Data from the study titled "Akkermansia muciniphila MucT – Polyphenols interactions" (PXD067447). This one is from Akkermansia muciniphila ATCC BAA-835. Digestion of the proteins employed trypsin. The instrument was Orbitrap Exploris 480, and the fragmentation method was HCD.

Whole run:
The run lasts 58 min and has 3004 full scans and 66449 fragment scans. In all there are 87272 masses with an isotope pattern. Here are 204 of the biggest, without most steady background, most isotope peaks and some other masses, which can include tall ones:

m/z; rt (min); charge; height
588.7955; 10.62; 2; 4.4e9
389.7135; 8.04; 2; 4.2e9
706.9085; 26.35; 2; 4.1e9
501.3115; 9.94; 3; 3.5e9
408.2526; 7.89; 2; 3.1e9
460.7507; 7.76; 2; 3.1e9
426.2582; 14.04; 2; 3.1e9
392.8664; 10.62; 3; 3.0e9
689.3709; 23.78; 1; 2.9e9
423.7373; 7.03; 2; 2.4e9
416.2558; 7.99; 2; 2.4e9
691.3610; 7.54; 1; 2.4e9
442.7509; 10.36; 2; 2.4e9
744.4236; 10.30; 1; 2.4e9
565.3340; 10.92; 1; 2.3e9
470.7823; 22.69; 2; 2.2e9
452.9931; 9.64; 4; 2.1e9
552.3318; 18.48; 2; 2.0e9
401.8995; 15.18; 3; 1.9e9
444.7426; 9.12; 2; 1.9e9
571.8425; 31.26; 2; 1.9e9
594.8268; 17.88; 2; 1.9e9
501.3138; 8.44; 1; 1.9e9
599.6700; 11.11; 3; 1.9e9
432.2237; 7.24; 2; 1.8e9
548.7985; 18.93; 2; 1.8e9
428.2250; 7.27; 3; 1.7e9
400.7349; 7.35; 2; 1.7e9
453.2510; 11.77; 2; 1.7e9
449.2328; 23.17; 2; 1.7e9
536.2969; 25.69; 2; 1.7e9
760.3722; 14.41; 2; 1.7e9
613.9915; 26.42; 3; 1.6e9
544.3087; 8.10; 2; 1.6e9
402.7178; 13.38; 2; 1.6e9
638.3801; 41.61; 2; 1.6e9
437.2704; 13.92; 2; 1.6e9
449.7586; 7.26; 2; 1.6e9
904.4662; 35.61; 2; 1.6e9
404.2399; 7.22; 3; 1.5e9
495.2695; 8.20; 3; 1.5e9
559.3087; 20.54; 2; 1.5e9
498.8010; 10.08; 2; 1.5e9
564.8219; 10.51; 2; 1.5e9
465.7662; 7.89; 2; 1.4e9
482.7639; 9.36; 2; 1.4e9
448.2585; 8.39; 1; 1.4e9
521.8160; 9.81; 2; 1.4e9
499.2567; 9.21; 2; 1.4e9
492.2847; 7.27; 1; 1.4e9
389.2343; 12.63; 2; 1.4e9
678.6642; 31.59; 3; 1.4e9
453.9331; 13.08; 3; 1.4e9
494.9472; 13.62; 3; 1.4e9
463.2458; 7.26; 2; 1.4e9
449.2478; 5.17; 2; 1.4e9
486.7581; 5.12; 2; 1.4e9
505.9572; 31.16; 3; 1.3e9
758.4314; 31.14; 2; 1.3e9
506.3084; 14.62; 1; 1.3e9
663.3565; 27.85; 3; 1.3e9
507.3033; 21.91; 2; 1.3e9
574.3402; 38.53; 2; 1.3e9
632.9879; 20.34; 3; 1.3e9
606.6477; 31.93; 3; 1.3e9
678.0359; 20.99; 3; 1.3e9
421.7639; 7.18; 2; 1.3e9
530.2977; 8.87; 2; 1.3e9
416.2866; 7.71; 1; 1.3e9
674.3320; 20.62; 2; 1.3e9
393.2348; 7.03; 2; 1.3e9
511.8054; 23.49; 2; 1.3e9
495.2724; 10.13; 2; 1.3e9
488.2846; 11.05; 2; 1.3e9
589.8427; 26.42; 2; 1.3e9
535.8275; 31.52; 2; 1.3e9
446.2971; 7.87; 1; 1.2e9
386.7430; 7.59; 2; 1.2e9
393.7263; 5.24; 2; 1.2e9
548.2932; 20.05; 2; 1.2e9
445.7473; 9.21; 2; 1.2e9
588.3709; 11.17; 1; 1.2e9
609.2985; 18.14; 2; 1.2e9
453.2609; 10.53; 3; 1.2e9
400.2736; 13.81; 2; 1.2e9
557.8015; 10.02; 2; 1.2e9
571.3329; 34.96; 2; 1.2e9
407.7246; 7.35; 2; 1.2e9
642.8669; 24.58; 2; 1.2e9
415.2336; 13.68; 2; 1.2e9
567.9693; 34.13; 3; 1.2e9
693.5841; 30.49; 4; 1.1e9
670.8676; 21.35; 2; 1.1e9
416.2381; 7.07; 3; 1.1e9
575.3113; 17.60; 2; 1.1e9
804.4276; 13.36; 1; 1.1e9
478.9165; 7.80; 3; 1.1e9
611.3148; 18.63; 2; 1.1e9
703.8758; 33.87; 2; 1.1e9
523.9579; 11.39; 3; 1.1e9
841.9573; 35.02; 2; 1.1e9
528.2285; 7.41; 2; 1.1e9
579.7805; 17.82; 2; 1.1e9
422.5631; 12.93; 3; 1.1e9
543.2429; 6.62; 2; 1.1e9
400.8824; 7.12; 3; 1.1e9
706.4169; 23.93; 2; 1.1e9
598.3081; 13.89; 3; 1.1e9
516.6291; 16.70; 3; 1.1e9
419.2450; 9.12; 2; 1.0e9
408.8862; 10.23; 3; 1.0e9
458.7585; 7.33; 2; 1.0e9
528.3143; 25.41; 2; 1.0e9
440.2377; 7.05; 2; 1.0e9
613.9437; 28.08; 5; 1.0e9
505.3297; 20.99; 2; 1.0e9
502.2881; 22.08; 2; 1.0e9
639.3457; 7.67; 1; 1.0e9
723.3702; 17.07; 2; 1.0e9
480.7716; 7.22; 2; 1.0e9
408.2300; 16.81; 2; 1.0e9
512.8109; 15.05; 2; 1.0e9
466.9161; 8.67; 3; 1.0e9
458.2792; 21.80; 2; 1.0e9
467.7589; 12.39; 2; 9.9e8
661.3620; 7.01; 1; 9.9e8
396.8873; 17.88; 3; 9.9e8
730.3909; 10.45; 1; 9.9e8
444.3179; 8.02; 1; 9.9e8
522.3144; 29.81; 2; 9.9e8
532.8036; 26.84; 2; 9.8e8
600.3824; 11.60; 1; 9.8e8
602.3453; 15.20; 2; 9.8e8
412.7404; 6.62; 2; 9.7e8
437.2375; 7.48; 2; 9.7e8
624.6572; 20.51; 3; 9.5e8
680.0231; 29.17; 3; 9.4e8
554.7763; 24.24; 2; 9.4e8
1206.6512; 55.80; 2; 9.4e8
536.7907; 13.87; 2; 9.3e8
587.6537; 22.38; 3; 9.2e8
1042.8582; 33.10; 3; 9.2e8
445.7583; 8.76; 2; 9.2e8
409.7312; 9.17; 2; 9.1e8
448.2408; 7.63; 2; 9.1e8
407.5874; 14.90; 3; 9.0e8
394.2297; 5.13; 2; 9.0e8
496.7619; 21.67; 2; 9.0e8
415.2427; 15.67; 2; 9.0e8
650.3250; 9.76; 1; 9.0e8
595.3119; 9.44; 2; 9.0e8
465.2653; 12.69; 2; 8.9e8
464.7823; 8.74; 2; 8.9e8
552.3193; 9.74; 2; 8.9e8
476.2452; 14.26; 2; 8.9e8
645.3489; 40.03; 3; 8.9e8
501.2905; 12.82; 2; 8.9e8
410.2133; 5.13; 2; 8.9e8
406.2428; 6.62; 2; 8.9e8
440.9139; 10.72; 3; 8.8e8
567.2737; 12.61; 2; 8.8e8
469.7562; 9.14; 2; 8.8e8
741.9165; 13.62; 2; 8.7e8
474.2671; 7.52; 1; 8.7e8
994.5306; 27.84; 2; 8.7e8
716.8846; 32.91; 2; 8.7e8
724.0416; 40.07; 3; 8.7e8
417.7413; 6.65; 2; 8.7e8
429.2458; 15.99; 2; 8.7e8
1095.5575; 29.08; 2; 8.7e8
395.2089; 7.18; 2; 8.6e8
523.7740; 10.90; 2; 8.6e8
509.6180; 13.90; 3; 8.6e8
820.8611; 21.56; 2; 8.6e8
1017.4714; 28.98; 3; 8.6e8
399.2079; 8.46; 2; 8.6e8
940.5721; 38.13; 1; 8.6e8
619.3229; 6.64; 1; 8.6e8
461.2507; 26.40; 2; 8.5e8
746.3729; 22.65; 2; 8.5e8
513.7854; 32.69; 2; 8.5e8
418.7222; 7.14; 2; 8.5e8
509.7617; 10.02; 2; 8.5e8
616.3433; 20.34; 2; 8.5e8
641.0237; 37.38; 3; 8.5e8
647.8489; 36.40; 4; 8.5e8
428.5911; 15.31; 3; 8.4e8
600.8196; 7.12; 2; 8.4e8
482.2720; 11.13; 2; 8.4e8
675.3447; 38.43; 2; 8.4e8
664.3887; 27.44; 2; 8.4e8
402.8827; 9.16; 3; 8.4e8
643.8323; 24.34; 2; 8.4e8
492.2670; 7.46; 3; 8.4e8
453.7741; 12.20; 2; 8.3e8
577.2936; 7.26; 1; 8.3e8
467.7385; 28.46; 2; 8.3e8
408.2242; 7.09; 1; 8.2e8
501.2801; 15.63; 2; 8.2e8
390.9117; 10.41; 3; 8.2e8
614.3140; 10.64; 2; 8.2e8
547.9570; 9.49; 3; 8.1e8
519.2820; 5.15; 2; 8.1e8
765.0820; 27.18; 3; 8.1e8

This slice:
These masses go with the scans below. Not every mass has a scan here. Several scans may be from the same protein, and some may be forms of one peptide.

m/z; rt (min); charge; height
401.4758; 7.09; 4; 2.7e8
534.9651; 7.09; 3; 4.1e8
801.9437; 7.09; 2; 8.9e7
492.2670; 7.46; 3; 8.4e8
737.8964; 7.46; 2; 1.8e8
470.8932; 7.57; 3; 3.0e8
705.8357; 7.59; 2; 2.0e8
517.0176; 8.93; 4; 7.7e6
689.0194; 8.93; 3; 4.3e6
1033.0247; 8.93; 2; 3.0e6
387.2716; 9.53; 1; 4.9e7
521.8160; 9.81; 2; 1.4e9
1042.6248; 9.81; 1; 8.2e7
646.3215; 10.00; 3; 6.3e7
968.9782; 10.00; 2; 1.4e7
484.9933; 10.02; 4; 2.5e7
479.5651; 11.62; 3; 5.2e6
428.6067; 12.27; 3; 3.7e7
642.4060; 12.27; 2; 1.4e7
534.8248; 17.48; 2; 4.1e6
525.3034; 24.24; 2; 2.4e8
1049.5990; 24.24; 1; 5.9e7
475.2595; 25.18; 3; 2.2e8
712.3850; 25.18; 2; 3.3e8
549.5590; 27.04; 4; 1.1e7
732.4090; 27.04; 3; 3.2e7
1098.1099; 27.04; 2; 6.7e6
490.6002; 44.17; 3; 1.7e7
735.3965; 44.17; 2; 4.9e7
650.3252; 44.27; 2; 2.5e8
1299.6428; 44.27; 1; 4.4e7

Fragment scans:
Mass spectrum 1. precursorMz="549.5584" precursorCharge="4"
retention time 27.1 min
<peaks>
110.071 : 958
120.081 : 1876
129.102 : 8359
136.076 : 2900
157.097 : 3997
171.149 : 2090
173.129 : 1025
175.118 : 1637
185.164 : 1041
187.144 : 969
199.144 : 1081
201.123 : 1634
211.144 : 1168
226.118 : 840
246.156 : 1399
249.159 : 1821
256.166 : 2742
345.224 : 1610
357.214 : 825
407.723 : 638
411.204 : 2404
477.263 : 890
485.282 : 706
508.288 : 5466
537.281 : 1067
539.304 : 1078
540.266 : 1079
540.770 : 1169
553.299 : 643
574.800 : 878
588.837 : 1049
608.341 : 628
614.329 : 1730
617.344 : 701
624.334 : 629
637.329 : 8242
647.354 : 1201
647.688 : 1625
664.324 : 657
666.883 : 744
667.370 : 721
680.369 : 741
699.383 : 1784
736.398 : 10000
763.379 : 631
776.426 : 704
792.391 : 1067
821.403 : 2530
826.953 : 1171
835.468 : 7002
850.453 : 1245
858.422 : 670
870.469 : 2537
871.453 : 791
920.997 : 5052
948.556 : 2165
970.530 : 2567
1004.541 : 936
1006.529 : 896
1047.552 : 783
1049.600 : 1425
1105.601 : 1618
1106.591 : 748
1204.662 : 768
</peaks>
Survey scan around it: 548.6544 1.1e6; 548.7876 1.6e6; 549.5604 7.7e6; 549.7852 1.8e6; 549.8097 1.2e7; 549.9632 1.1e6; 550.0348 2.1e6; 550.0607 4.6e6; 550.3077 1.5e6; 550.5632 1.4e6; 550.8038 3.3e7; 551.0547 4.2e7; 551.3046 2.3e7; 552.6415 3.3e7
Matches:
* VGVVTSTKMDKTIVVEYVAR, 99%
From: Small ribosomal subunit protein uS17 (rpsQ, B2UMT0)
Interpreted peaks: 175.118 y1 +R, 246.156 y2 +A, 345.224 y3 +V, 508.288 y4 +Y, 637.329 y5 +E, 736.398 y6 +V, 835.468 y7 +V, 948.556 y8 +I, 1049.600 y9 +T, 776.426 y13++, 826.953 y14++ +T, 870.469 y15++ +S, 920.997 y16++ +T, 614.329 y16+++, 970.530 y17++ +V, 647.354 y17+++, 680.369 y18+++ +V, 699.383 y19+++ +G, 157.097 b2 +VG, 256.166 b3 +V, 624.334 b12++, 129.102 a2, 171.149 int VV-CO, 173.129 int VT-CO, 199.144 int VV, 201.123 int VT, 357.214 int GVVT, 136.076 imm Y, 647.688 y17+++ iso1

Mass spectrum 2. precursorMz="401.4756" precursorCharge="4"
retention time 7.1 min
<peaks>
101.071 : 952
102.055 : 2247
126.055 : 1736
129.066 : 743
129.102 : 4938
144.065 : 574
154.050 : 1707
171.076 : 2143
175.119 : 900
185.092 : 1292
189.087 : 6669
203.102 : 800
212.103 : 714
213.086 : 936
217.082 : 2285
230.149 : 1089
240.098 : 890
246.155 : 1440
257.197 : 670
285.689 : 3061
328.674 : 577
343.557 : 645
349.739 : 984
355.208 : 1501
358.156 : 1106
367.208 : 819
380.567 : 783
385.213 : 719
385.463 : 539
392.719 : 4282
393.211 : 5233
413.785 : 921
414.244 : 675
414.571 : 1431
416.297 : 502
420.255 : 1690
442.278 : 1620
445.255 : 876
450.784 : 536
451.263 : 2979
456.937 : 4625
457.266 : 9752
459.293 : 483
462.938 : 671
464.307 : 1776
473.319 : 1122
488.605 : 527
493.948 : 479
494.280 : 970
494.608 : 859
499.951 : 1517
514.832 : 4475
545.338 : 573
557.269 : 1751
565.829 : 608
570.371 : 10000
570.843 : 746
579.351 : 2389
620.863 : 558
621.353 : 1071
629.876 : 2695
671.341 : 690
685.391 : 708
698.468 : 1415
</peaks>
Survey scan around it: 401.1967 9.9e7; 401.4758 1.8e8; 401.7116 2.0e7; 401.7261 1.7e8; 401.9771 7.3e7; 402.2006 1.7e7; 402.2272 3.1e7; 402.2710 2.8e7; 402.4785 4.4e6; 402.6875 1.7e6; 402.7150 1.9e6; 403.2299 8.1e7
Matches:
* SEQTETTKKPGLRK, 99%
From: Small ribosomal subunit protein uS17 (rpsQ, B2UMT0)
Interpreted peaks: 416.297 y3 +LRK, 473.319 y4 +G, 570.371 y5 +P, 285.689 y5++, 698.468 y6 +K, 349.739 y6++, 413.785 y7++ +K, 464.307 y8++ +T, 514.832 y9++ +T, 343.557 y9+++, 579.351 y10++ +E, 629.876 y11++ +T, 420.255 y11+++, 462.938 y12+++ +Q, 217.082 b2 +SE, 129.102 y1-H2O, 570.843 y10-NH3++, 685.391 y12-NH3++, 557.269 b10-NH3++, 189.087 a2, 185.092 int TT-H2O, 203.102 int TT, 230.149 int TK, 257.197 int KK, 459.293 int TTKK, 101.071 imm Q, 102.055 imm E

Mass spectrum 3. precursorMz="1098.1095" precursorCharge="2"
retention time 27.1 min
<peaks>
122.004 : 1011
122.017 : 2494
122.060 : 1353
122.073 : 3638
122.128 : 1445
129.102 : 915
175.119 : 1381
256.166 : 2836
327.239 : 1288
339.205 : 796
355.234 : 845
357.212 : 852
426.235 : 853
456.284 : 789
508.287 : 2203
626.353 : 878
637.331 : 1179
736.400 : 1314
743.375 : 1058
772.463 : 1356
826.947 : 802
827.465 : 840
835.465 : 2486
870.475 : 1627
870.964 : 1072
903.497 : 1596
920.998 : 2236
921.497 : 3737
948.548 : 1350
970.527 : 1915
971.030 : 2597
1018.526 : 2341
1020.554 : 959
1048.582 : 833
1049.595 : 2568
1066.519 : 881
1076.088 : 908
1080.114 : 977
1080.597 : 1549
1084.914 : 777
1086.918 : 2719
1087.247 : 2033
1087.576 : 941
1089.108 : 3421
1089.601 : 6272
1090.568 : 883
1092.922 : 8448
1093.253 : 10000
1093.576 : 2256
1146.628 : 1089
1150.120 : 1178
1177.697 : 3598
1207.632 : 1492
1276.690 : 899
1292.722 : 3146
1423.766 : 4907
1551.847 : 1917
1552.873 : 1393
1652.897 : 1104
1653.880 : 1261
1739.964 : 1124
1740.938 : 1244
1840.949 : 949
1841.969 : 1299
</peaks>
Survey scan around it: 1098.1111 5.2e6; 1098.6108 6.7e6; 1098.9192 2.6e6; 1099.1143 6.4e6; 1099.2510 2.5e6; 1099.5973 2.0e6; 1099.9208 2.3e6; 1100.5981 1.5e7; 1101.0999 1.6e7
Same neutral mass as scan 1, at another charge and at about the same time. Shared peaks include scan 1's y6, y7, y8, y9, y14++, y15++, y16++ and y17++.
Matches:
* VGVVTSTKMDKTIVVEYVAR, 99%
From: Small ribosomal subunit protein uS17 (rpsQ, B2UMT0)
Interpreted peaks: 175.119 y1 +R, 508.287 y4 +YVA, 637.331 y5 +E, 736.400 y6 +V, 835.465 y7 +V, 948.548 y8 +I, 1049.595 y9 +T, 1177.697 y10 +K, 1292.722 y11 +D, 1423.766 y12 +M, 1551.847 y13 +K, 1652.897 y14 +T, 826.947 y14++, 1739.964 y15 +S, 870.475 y15++, 1840.949 y16 +T, 920.998 y16++, 970.527 y17++ +V, 1048.582 y19++ +GV, 256.166 b3 +VGV, 355.234 b4 +V, 456.284 b5 +T, 772.463 b8 +STK, 903.497 b9 +M, 1018.526 b10 +D, 1146.628 b11 +K, 626.353 b7-H2O, 129.102 a2, 327.239 a4, 1089.108 precursor-H2O++, 1089.601 precursor-NH3++, 357.212 int GVVT, 921.497 y16++ iso1, 971.030 y17++ iso1

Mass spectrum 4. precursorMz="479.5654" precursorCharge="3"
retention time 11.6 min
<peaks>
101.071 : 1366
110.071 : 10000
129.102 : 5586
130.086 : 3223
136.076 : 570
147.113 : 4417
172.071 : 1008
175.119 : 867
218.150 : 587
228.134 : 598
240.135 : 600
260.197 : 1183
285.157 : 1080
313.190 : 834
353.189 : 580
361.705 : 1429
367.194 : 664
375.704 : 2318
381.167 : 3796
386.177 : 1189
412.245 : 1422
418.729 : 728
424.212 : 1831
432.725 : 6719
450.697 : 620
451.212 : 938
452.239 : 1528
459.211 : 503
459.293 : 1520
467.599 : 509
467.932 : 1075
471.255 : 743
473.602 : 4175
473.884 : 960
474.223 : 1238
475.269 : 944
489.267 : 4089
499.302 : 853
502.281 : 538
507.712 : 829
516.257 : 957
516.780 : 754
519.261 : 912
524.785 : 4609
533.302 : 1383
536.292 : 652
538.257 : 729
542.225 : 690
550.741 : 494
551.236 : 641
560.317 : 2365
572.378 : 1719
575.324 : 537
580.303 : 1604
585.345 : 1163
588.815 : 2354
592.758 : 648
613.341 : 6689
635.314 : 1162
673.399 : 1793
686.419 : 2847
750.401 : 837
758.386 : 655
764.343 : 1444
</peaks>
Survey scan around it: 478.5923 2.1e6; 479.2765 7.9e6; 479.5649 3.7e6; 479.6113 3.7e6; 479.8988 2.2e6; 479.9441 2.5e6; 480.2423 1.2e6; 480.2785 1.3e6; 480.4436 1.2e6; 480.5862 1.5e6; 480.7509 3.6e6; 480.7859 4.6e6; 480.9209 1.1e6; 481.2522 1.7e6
Matches: none found

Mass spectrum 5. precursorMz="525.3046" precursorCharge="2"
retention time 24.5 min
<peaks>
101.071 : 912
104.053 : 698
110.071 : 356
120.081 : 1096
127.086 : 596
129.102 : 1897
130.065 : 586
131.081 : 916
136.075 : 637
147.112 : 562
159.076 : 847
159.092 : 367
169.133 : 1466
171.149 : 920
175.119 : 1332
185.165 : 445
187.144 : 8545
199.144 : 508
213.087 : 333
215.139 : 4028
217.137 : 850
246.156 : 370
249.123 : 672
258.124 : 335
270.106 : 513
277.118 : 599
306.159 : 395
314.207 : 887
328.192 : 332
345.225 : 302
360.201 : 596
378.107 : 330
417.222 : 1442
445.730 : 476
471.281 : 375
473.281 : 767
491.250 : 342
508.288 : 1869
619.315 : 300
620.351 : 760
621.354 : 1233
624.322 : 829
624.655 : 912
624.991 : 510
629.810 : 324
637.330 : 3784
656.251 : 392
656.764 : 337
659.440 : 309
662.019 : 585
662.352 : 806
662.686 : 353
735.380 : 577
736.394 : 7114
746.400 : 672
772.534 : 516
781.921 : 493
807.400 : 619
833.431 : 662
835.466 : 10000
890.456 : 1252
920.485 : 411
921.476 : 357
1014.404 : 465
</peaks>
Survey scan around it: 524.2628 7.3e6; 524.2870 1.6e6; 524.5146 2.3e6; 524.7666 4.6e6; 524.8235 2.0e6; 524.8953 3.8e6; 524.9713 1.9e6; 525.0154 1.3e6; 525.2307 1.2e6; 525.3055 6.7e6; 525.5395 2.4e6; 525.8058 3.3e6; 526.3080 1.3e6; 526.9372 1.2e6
Compared with scan 3, this peptide measures about 1145.61 Da lighter. Recurring here: scan 3's y1, y4, y5, y6 and y7.
Matches:
* TIVVEYVAR, 99%
From: Small ribosomal subunit protein uS17 (rpsQ, B2UMT0)
Interpreted peaks: 175.119 y1 +R, 246.156 y2 +A, 345.225 y3 +V, 508.288 y4 +Y, 637.330 y5 +E, 736.394 y6 +V, 835.466 y7 +V, 215.139 b2 +TI, 314.207 b3 +V, 619.315 y5-H2O, 187.144 a2, 171.149 int VV-CO, 199.144 int VV, 491.250 int VVEY, 136.075 imm Y
Likely co-fragmented peptide: SAGPDFLNAR/2 at m/z 524.26, with 159.076 b2, 360.201 y3, 473.281 y4, 620.351 y5, 735.380 y6

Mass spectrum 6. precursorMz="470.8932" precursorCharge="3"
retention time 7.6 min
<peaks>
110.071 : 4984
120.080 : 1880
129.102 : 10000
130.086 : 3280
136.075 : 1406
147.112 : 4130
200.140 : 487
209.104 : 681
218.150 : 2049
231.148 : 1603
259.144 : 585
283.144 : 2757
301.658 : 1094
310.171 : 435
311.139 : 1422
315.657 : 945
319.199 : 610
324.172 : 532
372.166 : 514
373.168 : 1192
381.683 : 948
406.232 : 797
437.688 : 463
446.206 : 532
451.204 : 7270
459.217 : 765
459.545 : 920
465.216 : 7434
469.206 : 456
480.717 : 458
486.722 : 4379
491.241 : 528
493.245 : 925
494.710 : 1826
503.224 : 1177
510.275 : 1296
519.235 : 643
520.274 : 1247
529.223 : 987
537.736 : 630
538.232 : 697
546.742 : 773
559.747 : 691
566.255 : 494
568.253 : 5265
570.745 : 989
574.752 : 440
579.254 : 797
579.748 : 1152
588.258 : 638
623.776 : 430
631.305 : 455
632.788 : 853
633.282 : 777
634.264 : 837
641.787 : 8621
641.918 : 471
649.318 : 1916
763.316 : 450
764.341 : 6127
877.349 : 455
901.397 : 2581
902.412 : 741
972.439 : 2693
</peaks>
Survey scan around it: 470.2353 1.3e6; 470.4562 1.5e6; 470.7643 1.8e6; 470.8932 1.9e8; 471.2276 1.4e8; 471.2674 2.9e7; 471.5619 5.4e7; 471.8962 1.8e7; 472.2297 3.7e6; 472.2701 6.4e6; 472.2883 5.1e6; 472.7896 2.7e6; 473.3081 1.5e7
Matches:
* KFYAHDENSTAK, 99%
From: Small ribosomal subunit protein uS17 (rpsQ, B2UMT0)
Interpreted peaks: 147.112 y1 +K, 218.150 y2 +A, 319.199 y3 +T, 406.232 y4 +S, 520.274 y5 +N, 649.318 y6 +E, 764.341 y7 +D, 901.397 y8 +H, 451.204 y8++, 972.439 y9 +A, 486.722 y9++, 568.253 y10++ +Y, 641.787 y11++ +F, 510.275 b4, 324.172 b5++ +H, 381.683 b6++ +D, 446.206 b7++ +E, 503.224 b8++ +N, 546.742 b9++ +S, 632.788 b11++ +TA, 129.102 y1-H2O, 130.086 y1-NH3, 200.140 y2-H2O, 631.305 y6-H2O, 559.747 y10-NH3++, 633.282 y11-NH3++, 259.144 b2-NH3, 493.245 b4-NH3, 315.657 b5-NH3++, 373.168 b6-NH3++, 437.688 b7-NH3++, 494.710 b8-NH3++, 537.736 b9-H2O++, 538.232 b9-NH3++, 588.258 b10-H2O++, 623.776 b11-H2O++, 465.216 precursor-NH3+++, 209.104 int AH, 283.144 int FY-CO, 311.139 int FY, 372.166 int YAH, 519.235 int FYAH, 110.071 imm H, 120.080 imm F, 136.075 imm Y

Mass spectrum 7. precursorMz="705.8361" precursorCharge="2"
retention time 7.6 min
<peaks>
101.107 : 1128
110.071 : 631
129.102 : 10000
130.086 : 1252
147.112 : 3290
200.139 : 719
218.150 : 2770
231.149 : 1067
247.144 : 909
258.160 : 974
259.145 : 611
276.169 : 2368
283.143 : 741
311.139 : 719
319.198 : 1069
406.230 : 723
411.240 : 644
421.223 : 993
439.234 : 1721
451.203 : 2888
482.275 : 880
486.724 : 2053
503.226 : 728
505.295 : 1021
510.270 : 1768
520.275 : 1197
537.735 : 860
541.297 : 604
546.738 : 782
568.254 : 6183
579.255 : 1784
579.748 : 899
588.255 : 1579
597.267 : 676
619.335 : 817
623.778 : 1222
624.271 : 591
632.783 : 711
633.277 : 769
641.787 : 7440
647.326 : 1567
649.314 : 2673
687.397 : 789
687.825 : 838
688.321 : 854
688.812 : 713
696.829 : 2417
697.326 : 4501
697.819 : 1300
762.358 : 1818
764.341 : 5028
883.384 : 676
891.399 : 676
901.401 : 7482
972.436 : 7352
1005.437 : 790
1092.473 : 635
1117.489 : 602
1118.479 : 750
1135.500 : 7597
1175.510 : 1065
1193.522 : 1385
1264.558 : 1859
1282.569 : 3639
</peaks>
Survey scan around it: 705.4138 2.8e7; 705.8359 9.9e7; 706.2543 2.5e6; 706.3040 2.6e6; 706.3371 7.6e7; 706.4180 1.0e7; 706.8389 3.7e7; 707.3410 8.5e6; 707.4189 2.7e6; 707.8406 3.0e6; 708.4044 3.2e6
Same neutral mass as scan 6, in a different charge state and at about the same time. The peaks in common include that scan's y6, y7, y8, y8++, y9, y9++, y10++ and y11++.
Matches:
* KFYAHDENSTAK, 99%
From: Small ribosomal subunit protein uS17 (rpsQ, B2UMT0)
Interpreted peaks: 147.112 y1 +K, 218.150 y2 +A, 319.198 y3 +T, 406.230 y4 +S, 520.275 y5 +N, 649.314 y6 +E, 764.341 y7 +D, 901.401 y8 +H, 451.203 y8++, 972.436 y9 +A, 486.724 y9++, 1135.500 y10 +Y, 568.254 y10++, 1282.569 y11 +F, 641.787 y11++, 276.169 b2 +KF, 439.234 b3 +Y, 510.270 b4 +A, 647.326 b5 +H, 762.358 b6 +D, 891.399 b7 +E, 1005.437 b8 +N, 503.226 b8++, 1092.473 b9 +S, 546.738 b9++, 1193.522 b10 +T, 597.267 b10++, 1264.558 b11 +A, 632.783 b11++, 129.102 y1-H2O, 130.086 y1-NH3, 200.139 y2-H2O, 883.384 y8-H2O, 1117.489 y10-H2O, 1118.479 y10-NH3, 633.277 y11-NH3++, 258.160 b2-H2O, 259.145 b2-NH3, 421.223 b3-H2O, 537.735 b9-H2O++, 1175.510 b10-H2O, 588.255 b10-H2O++, 623.778 b11-H2O++, 624.271 b11-NH3++, 101.107 a1, 411.240 a3, 482.275 a4, 619.335 a5, 696.829 precursor-H2O++, 697.326 precursor-NH3++, 283.143 int FY-CO, 311.139 int FY, 110.071 imm H

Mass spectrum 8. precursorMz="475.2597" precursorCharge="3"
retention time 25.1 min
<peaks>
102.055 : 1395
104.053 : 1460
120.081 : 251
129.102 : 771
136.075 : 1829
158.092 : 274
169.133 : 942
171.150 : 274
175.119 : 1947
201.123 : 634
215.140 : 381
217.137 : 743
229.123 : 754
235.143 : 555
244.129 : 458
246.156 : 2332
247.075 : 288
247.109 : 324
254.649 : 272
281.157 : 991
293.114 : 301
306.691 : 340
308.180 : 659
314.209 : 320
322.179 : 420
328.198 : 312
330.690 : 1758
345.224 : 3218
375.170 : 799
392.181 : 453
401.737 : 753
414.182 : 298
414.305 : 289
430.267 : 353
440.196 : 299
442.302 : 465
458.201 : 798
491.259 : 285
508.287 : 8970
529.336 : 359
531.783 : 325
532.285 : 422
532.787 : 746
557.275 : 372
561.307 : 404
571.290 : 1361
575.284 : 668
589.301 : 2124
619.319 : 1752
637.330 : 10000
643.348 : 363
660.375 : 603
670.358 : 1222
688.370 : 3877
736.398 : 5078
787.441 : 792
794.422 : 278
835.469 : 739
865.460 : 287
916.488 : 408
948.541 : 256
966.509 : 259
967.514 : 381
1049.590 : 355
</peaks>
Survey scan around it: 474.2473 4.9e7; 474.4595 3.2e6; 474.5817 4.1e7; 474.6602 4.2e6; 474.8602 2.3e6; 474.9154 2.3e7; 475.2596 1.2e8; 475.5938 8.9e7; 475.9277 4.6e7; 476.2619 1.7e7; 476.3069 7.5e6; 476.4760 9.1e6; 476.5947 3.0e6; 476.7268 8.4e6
Compared with scan 5, this peptide measures about 374.16 Da heavier. Shared peaks include scan 5's y1, y2, y3, y4, y5, y6 and y7. Shifted by that mass: that scan's b2 to 589.301 (b5 here), b3 to 688.370 (b6 here).
Matches:
* MDKTIVVEYVAR, 99%
From: Small ribosomal subunit protein uS17 (rpsQ, B2UMT0)
Interpreted peaks: 175.119 y1 +R, 246.156 y2 +A, 345.224 y3 +V, 508.287 y4 +Y, 254.649 y4++, 637.330 y5 +E, 736.398 y6 +V, 835.469 y7 +V, 948.541 y8 +I, 1049.590 y9 +T, 247.075 b2 +MD, 375.170 b3 +K, 589.301 b5 +TI, 688.370 b6 +V, 787.441 b7 +V, 916.488 b8 +E, 158.092 y1-NH3, 328.198 y3-NH3, 491.259 y4-NH3, 619.319 y5-H2O, 458.201 b4-H2O, 571.290 b5-H2O, 670.358 b6-H2O, 561.307 a5, 660.375 a6, 215.140 int TI, 244.129 int DK, 293.114 int EY, 314.209 int TIV, 392.181 int VEY, 442.302 int KTIV, 102.055 imm E, 104.053 imm M, 136.075 imm Y

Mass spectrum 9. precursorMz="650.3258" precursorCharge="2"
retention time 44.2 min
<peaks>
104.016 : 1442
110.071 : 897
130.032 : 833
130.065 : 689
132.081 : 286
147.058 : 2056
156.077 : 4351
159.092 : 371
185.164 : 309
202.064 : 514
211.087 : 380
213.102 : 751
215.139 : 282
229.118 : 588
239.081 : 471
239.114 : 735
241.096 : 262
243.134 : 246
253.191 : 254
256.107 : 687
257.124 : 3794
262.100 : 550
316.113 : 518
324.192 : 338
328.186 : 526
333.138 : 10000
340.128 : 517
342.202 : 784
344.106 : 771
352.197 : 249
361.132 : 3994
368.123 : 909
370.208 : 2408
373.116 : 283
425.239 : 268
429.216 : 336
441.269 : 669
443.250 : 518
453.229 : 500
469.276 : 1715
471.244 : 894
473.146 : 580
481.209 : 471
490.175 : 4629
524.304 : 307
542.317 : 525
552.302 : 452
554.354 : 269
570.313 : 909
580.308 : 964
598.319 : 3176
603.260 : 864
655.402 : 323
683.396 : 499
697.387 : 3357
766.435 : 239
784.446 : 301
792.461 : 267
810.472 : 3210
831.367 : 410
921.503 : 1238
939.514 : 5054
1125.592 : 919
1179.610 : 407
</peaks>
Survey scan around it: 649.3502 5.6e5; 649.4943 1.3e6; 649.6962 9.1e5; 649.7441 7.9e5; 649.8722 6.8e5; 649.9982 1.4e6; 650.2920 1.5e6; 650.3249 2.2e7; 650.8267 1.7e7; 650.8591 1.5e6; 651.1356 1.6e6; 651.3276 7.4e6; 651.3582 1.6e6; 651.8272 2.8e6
Matches:
* C[+71.0371]WELVEVLTH, 90%
From: Small ribosomal subunit protein uS17 (rpsQ, B2UMT0)
Interpreted peaks: 156.077 y1 +H, 257.124 y2 +T, 370.208 y3 +L, 469.276 y4 +V, 598.319 y5 +E, 697.387 y6 +V, 810.472 y7 +L, 939.514 y8 +E, 1125.592 y9 +W, 361.132 b2 +C[+71.0371]W, 490.175 b3 +E, 603.260 b4 +L, 831.367 b6 +VE, 239.114 y2-H2O, 352.197 y3-H2O, 580.308 y5-H2O, 792.461 y7-H2O, 921.503 y8-H2O, 147.058 a1, 333.138 a2, 215.139 int LT, 229.118 int VE, 243.134 int EL, 324.192 int ELV-H2O, 328.186 int VEV, 342.202 int ELV, 429.216 int WEL, 441.269 int LVEV, 443.250 int EVLT, 471.244 int ELVE, 110.071 imm H, 159.092 imm W

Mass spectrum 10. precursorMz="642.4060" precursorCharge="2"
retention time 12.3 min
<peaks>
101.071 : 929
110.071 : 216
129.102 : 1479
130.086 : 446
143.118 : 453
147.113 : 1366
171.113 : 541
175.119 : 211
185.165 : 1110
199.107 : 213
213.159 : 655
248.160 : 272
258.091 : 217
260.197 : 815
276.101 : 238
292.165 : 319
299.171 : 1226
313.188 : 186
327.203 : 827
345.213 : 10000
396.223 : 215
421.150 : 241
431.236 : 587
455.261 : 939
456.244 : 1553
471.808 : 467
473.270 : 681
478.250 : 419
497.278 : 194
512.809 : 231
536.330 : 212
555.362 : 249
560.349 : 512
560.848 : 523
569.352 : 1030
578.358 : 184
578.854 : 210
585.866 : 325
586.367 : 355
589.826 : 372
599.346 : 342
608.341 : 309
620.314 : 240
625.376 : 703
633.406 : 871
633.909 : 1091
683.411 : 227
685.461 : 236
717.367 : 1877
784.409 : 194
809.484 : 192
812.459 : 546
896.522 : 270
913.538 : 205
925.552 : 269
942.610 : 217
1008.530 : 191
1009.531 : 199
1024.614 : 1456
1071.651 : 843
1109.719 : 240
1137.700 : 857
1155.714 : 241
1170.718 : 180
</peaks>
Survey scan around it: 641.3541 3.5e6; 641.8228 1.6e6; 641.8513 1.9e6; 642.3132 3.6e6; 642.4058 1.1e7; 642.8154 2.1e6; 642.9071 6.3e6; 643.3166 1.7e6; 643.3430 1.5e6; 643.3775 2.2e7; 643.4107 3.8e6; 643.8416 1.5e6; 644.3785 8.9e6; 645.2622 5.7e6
Matches:
* IVETRPLSKLK, 99%
From: Small ribosomal subunit protein uS17 (rpsQ, B2UMT0)
Interpreted peaks: 147.113 y1 +K, 260.197 y2 +L, 685.461 y6, 942.610 y8 +TR, 471.808 y8++, 1071.651 y9 +E, 536.330 y9++, 1170.718 y10 +V, 585.866 y10++, 213.159 b2 +IV, 599.346 b5 +ETR, 809.484 b7 +PL, 896.522 b8 +S, 1024.614 b9 +K, 512.809 b9++, 1137.700 b10 +L, 569.352 b10++, 129.102 y1-H2O, 130.086 y1-NH3, 560.349 b10-H2O++, 185.165 a2, 633.406 precursor-H2O++, 560.848 b10-H2O++ iso1, 586.367 y10++ iso1, 633.909 precursor-H2O++ iso1

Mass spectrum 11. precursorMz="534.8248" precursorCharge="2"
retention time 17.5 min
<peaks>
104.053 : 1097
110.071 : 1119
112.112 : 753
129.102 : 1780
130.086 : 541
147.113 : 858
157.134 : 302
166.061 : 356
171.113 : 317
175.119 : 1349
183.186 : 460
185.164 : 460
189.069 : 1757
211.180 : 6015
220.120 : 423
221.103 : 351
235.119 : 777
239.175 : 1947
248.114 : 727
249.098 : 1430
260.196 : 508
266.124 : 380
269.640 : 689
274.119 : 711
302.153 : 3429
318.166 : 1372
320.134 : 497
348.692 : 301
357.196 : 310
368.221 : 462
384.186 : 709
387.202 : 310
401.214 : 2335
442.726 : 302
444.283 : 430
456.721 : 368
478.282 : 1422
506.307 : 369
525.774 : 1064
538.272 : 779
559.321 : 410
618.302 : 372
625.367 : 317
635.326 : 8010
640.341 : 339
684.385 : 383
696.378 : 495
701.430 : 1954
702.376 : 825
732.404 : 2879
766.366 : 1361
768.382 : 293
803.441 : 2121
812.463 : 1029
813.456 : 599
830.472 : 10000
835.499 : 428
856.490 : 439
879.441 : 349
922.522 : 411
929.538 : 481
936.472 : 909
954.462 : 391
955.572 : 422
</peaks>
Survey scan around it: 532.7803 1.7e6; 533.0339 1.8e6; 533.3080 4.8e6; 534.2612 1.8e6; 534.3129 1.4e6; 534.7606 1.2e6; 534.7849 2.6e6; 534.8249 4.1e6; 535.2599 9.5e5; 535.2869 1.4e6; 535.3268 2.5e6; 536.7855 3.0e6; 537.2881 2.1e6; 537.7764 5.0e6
Matches:
* [+26.0157]-IVETRPLSK, 40%
From: Small ribosomal subunit protein uS17 (rpsQ, B2UMT0), if the peptide is right
Interpreted peaks: 147.113 y1 +K, 444.283 y4 +PLS, 701.430 y6 +TR, 830.472 y7 +E, 929.538 y8 +V, 239.175 b2 +[+26.0157]-IV, 368.221 b3 +E, 625.367 b5 +TR, 835.499 b7 +PL, 922.522 b8 +S, 129.102 y1-H2O, 130.086 y1-NH3, 812.463 y7-H2O, 813.456 y7-NH3, 112.112 a1, 211.180 a2

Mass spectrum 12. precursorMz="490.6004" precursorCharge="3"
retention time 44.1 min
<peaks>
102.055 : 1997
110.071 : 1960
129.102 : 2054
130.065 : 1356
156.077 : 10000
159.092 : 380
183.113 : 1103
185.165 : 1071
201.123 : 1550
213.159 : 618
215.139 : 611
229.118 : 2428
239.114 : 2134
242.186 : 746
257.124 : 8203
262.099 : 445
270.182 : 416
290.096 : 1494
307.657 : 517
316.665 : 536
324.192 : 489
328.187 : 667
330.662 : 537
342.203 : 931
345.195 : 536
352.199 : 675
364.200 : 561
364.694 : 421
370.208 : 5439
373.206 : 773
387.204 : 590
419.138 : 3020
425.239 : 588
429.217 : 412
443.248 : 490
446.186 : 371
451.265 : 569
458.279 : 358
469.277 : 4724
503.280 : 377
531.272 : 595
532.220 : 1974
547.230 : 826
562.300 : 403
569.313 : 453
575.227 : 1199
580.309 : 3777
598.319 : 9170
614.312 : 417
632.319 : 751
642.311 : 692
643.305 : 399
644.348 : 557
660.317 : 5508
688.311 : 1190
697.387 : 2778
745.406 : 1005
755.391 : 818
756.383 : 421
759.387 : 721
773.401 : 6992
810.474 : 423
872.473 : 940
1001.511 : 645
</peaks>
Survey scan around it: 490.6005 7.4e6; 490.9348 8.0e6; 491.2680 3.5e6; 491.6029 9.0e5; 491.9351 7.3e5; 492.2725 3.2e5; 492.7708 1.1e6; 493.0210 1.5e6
Relative to scan 9, this peptide measures about 170.14 Da heavier. The peaks in common include scan 9's y1, y2, y3, y4, y5, y6 and y7. Moved by the same mass: scan 9's b2 to 531.272 (b4 here), b3 to 660.317 (b5 here), b4 to 773.401 (b6 here), b6 to 1001.511 (b8 here).
Matches:
* LKCWELVEVLTH, 99%
From: Small ribosomal subunit protein uS17 (rpsQ, B2UMT0)
Interpreted peaks: 156.077 y1 +H, 257.124 y2 +T, 370.208 y3 +L, 469.277 y4 +V, 598.319 y5 +E, 697.387 y6 +V, 810.474 y7 +L, 242.186 b2 +LK, 345.195 b3 +C, 531.272 b4 +W, 660.317 b5 +E, 330.662 b5++, 773.401 b6 +L, 387.204 b6++, 872.473 b7 +V, 1001.511 b8 +E, 239.114 y2-H2O, 352.199 y3-H2O, 451.265 y4-H2O, 580.309 y5-H2O, 642.311 b5-H2O, 755.391 b6-H2O, 503.280 a4, 632.319 a5, 745.406 a6, 185.165 int LV-CO, 201.123 int VE-CO, 213.159 int LV, 215.139 int LT, 229.118 int VE, 262.099 int CW-CO, 290.096 int CW, 324.192 int ELV-H2O, 328.187 int VEV, 342.203 int ELV, 419.138 int CWE, 443.248 int EVLT, 532.220 int CWEL, 547.230 int KCWE, 102.055 imm E, 110.071 imm H, 159.092 imm W

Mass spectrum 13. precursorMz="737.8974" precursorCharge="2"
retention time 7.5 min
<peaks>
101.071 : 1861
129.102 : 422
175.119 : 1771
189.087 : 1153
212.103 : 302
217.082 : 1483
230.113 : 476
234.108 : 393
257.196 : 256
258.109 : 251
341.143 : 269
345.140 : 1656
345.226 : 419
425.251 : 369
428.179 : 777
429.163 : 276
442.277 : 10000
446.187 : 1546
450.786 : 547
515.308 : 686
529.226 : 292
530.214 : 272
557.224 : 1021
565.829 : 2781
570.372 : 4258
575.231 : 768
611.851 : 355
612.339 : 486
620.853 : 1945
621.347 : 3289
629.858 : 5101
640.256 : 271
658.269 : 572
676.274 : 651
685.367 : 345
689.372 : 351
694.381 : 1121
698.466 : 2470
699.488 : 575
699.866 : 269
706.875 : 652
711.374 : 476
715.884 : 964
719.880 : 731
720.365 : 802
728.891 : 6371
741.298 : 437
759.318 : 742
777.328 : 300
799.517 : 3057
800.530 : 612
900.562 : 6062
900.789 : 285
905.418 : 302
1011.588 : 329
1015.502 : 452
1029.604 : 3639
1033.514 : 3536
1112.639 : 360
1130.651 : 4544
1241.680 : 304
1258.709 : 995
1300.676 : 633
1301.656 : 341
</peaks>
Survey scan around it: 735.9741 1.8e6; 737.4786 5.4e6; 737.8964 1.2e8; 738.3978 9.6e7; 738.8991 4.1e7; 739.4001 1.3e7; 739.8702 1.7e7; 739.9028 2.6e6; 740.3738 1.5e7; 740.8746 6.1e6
Relative to scan 2, the neutral mass is about 128.09 Da lighter. Shared peaks include that scan's b2. Shifted by that mass, divided by the ion's charge: scan 2's y4 to 345.226 (y3 here), y5 to 442.277 (y4 here), y6 to 570.372 (y5 here), y9++ to 450.786 (y8++ here), y10++ to 515.308 (y9++ here).
Matches:
* SEQTETTKKPGLR, 99%
From: Small ribosomal subunit protein uS17 (rpsQ, B2UMT0)
Interpreted peaks: 175.119 y1 +R, 345.226 y3 +GL, 442.277 y4 +P, 570.372 y5 +K, 698.466 y6 +K, 799.517 y7 +T, 900.562 y8 +T, 450.786 y8++, 1029.604 y9 +E, 515.308 y9++, 1130.651 y10 +T, 565.829 y10++, 1258.709 y11 +Q, 629.858 y11++, 694.381 y12++ +E, 217.082 b2 +SE, 345.140 b3 +Q, 446.187 b4 +T, 575.231 b5 +E, 676.274 b6 +T, 777.328 b7 +T, 905.418 b8 +K, 1033.514 b9 +K, 1300.676 b12 +PGL, 425.251 y4-NH3, 1011.588 y9-H2O, 1112.639 y10-H2O, 1241.680 y11-NH3, 620.853 y11-H2O++, 621.347 y11-NH3++, 428.179 b4-H2O, 429.163 b4-NH3, 557.224 b5-H2O, 658.269 b6-H2O, 759.318 b7-H2O, 1015.502 b9-H2O, 189.087 a2, 728.891 precursor-H2O++, 212.103 int QT-H2O, 230.113 int QT, 257.196 int KK, 258.109 int EQ, 101.071 imm Q

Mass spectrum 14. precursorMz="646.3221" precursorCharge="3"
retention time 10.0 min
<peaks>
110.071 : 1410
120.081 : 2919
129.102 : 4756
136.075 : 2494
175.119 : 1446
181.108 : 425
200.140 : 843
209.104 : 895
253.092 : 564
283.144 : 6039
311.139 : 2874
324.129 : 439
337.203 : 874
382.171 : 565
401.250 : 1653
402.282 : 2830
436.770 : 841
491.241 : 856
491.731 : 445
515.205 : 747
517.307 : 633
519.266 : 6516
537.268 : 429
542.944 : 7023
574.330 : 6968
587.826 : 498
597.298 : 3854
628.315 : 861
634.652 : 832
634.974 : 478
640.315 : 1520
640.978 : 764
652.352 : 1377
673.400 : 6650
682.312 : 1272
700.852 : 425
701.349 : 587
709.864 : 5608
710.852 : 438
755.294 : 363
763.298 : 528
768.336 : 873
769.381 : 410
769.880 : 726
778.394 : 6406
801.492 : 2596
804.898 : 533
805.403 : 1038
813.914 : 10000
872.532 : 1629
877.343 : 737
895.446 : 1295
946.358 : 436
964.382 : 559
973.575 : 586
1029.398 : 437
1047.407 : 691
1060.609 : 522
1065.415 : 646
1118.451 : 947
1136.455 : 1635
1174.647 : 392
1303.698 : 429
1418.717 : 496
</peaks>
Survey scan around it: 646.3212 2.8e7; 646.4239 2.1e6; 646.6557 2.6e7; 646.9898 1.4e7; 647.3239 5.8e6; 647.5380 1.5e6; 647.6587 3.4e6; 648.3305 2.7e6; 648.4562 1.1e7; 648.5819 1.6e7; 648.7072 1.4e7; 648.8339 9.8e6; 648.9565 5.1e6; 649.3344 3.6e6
Matches:
* FYAHDENSTAKVGDKVR, 99%
From: Small ribosomal subunit protein uS17 (rpsQ, B2UMT0)
Interpreted peaks: 175.119 y1 +R, 402.282 y3 +KV, 517.307 y4 +D, 574.330 y5 +G, 673.400 y6 +V, 337.203 y6++, 801.492 y7 +K, 401.250 y7++, 872.532 y8 +A, 436.770 y8++, 973.575 y9 +T, 1060.609 y10 +S, 1174.647 y11 +N, 587.826 y11++, 1303.698 y12 +E, 652.352 y12++, 1418.717 y13 +D, 709.864 y13++, 778.394 y14++ +H, 519.266 y14+++, 813.914 y15++ +A, 542.944 y15+++, 895.446 y16++ +Y, 597.298 y16+++, 311.139 b2 +FY, 382.171 b3 +A, 763.298 b6 +HDE, 877.343 b7 +N, 964.382 b8 +S, 1065.415 b9 +T, 1136.455 b10 +A, 682.312 b12++ +KV, 768.336 b14++ +GD, 700.852 y13-H2O++, 701.349 y13-NH3++, 769.381 y14-H2O++, 769.880 y14-NH3++, 804.898 y15-H2O++, 805.403 y15-NH3++, 946.358 b8-H2O, 1047.407 b9-H2O, 1118.451 b10-H2O, 283.144 a2, 640.315 precursor-H2O+++, 181.108 int AH-CO, 200.140 int AK, 209.104 int AH, 253.092 int HD, 324.129 int AHD, 110.071 imm H, 120.081 imm F, 136.075 imm Y

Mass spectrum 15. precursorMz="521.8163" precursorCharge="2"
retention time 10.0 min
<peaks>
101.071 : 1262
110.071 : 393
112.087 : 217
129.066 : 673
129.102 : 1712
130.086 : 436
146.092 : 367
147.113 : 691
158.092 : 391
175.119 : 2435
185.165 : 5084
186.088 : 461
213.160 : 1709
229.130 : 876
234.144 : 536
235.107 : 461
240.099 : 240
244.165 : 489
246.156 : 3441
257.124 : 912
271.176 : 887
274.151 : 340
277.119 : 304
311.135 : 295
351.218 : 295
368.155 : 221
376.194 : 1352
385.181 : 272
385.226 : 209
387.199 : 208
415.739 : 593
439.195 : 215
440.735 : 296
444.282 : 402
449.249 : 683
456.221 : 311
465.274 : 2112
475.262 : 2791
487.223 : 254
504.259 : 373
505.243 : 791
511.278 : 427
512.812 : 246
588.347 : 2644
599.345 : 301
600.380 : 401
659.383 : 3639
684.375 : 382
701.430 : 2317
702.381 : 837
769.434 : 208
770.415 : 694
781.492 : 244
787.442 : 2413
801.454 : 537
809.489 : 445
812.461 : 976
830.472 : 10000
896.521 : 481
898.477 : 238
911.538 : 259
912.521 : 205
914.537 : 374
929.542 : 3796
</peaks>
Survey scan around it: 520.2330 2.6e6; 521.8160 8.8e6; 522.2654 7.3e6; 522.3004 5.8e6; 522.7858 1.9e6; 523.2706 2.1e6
Relative to scan 10, this peptide measures about 241.18 Da lighter. The peaks in common include that scan's b2, b5, b7, b8 and y1. Moved by the same mass, divided by the ion's charge: that scan's y6 to 444.282 (y4 here), y8 to 701.430 (y6 here), y8++ to 351.218 (y6++ here), y9 to 830.472 (y7 here), y9++ to 415.739 (y7++ here).
Matches:
* IVETRPLSK, 99%
From: Small ribosomal subunit protein uS17 (rpsQ, B2UMT0)
Interpreted peaks: 147.113 y1 +K, 234.144 y2 +S, 444.282 y4 +PL, 600.380 y5 +R, 701.430 y6 +T, 351.218 y6++, 830.472 y7 +E, 415.739 y7++, 929.542 y8 +V, 465.274 y8++, 213.160 b2 +IV, 599.345 b5 +ETR, 809.489 b7 +PL, 896.521 b8 +S, 129.102 y1-H2O, 130.086 y1-NH3, 812.461 y7-H2O, 911.538 y8-H2O, 912.521 y8-NH3, 185.165 a2, 781.492 a7, 512.812 precursor-H2O++, 387.199 int ETR, 112.087 imm R-NH3

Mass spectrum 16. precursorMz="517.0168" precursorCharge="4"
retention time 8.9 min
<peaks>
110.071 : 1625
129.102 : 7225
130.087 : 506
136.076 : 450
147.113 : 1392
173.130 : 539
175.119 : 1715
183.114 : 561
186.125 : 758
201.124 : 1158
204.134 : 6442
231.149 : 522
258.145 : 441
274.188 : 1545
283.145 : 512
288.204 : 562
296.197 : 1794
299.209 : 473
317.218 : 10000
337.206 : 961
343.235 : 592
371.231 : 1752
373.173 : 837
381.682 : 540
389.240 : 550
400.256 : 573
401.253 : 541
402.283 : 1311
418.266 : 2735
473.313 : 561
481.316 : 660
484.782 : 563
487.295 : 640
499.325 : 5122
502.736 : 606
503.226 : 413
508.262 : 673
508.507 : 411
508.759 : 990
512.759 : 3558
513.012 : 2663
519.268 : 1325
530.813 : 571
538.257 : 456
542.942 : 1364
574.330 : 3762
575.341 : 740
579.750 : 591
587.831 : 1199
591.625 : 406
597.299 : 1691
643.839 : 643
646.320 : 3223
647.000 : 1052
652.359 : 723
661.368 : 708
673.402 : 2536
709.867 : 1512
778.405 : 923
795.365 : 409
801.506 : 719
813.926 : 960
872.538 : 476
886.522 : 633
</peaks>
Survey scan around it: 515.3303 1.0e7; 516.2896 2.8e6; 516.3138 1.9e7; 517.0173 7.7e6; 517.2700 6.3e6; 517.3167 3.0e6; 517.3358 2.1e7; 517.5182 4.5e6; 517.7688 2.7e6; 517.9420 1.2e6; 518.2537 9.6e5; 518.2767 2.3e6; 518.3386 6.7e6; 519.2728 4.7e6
Relative to scan 14, this peptide measures about 128.09 Da heavier. The peaks in common include scan 14's y11++, y12++, y13++, y14++, y14+++, y15++, y15+++ and y16+++.
Matches:
* KFYAHDENSTAKVGDKVR, 99%
From: Small ribosomal subunit protein uS17 (rpsQ, B2UMT0)
Interpreted peaks: 175.119 y1 +R, 274.188 y2 +V, 402.283 y3 +K, 574.330 y5 +GD, 673.402 y6 +V, 337.206 y6++, 801.506 y7 +K, 401.253 y7++, 872.538 y8 +A, 487.295 y9++ +T, 530.813 y10++ +S, 587.831 y11++ +N, 652.359 y12++ +E, 709.867 y13++ +D, 778.405 y14++ +H, 519.268 y14+++, 813.926 y15++ +A, 542.942 y15+++, 597.299 y16+++ +Y, 646.320 y17+++ +F, 381.682 b6++, 503.226 b8++ +EN, 643.839 y12-NH3++, 373.173 b6-NH3++, 512.759 precursor-NH3++++, 299.209 int AKV, 400.256 int TAKV, 110.071 imm H, 136.076 imm Y, 513.012 precursor-NH3++++ iso1

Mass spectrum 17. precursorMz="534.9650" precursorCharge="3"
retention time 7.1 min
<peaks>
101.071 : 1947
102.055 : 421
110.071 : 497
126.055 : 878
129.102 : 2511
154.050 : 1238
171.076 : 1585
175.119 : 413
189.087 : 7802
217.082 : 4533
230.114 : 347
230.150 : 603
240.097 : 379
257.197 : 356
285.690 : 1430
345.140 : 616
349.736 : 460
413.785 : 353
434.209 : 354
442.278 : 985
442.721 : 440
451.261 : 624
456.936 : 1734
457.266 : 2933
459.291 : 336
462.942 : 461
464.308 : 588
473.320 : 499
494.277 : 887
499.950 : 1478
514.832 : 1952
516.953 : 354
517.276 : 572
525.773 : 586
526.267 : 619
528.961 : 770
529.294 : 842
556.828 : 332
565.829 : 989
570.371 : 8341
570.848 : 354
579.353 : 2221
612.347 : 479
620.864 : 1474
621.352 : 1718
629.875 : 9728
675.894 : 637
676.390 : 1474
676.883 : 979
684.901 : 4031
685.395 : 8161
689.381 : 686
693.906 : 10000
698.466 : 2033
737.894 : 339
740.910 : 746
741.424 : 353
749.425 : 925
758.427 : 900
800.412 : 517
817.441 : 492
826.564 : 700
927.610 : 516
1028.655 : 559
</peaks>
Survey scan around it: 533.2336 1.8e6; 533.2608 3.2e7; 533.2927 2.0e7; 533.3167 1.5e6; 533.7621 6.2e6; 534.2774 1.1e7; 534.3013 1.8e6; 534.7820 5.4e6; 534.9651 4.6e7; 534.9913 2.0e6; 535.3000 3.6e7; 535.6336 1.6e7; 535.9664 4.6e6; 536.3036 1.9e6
The same neutral mass as scan 2, in a different charge state and at about the same time. The peaks in common include scan 2's y6, y6++, y7++, y8++, y9++, y10++, y11++ and y12+++.
Matches:
* SEQTETTKKPGLRK, 99%
From: Small ribosomal subunit protein uS17 (rpsQ, B2UMT0)
Interpreted peaks: 473.320 y4, 570.371 y5 +P, 285.690 y5++, 698.466 y6 +K, 349.736 y6++, 826.564 y7 +K, 413.785 y7++, 927.610 y8 +T, 464.308 y8++, 1028.655 y9 +T, 514.832 y9++, 579.353 y10++ +E, 629.875 y11++ +T, 693.906 y12++ +Q, 462.942 y12+++, 758.427 y13++ +E, 217.082 b2 +SE, 345.140 b3 +Q, 129.102 y1-H2O, 684.901 y12-H2O++, 685.395 y12-NH3++, 749.425 y13-H2O++, 189.087 a2, 528.961 precursor-H2O+++, 529.294 precursor-NH3+++, 230.114 int QT, 230.150 int TK, 257.197 int KK, 459.291 int TTKK, 101.071 imm Q, 102.055 imm E

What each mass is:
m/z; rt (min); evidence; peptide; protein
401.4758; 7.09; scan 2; SEQTETTKKPGLRK; rpsQ
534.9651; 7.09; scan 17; SEQTETTKKPGLRK; rpsQ
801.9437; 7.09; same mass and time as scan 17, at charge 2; SEQTETTKKPGLRK; rpsQ
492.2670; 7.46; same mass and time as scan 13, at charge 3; SEQTETTKKPGLR; rpsQ
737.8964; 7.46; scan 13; SEQTETTKKPGLR; rpsQ
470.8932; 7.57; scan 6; KFYAHDENSTAK; rpsQ
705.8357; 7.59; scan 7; KFYAHDENSTAK; rpsQ
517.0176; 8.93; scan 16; KFYAHDENSTAKVGDKVR; rpsQ
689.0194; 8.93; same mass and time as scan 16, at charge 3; KFYAHDENSTAKVGDKVR; rpsQ
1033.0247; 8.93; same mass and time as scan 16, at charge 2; KFYAHDENSTAKVGDKVR; rpsQ
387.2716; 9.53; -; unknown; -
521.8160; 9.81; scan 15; IVETRPLSK; rpsQ
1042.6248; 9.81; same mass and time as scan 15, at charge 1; IVETRPLSK; rpsQ
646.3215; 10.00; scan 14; FYAHDENSTAKVGDKVR; rpsQ
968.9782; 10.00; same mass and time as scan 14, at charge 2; FYAHDENSTAKVGDKVR; rpsQ
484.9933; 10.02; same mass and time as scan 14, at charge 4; FYAHDENSTAKVGDKVR; rpsQ
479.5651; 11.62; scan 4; unknown; -
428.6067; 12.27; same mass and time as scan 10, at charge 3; IVETRPLSKLK; rpsQ
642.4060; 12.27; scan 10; IVETRPLSKLK; rpsQ
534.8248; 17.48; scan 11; [+26.0157]-IVETRPLSK (only a guess); rpsQ, if the peptide is right
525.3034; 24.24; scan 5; TIVVEYVAR; rpsQ
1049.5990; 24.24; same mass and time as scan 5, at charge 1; TIVVEYVAR; rpsQ
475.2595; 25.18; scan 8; MDKTIVVEYVAR; rpsQ
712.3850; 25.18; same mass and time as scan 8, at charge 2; MDKTIVVEYVAR; rpsQ
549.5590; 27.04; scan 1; VGVVTSTKMDKTIVVEYVAR; rpsQ
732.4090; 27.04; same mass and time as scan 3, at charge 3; VGVVTSTKMDKTIVVEYVAR; rpsQ
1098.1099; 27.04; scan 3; VGVVTSTKMDKTIVVEYVAR; rpsQ
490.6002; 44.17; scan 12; LKCWELVEVLTH; rpsQ
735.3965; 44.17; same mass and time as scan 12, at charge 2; LKCWELVEVLTH; rpsQ
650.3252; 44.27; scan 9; C[+71.0371]WELVEVLTH; rpsQ
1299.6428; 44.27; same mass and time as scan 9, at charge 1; C[+71.0371]WELVEVLTH; rpsQ

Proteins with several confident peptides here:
- Scans 1, 2, 3, 5, 6, 7, 8, 9, 10, 12, 13, 14, 15, 16 and 17: 12 peptides of Small ribosomal subunit protein uS17 (rpsQ, B2UMT0). These scans cover residues 2-15, 18-37 and 52-90 of its 90 residues. Scan 11 may belong here too.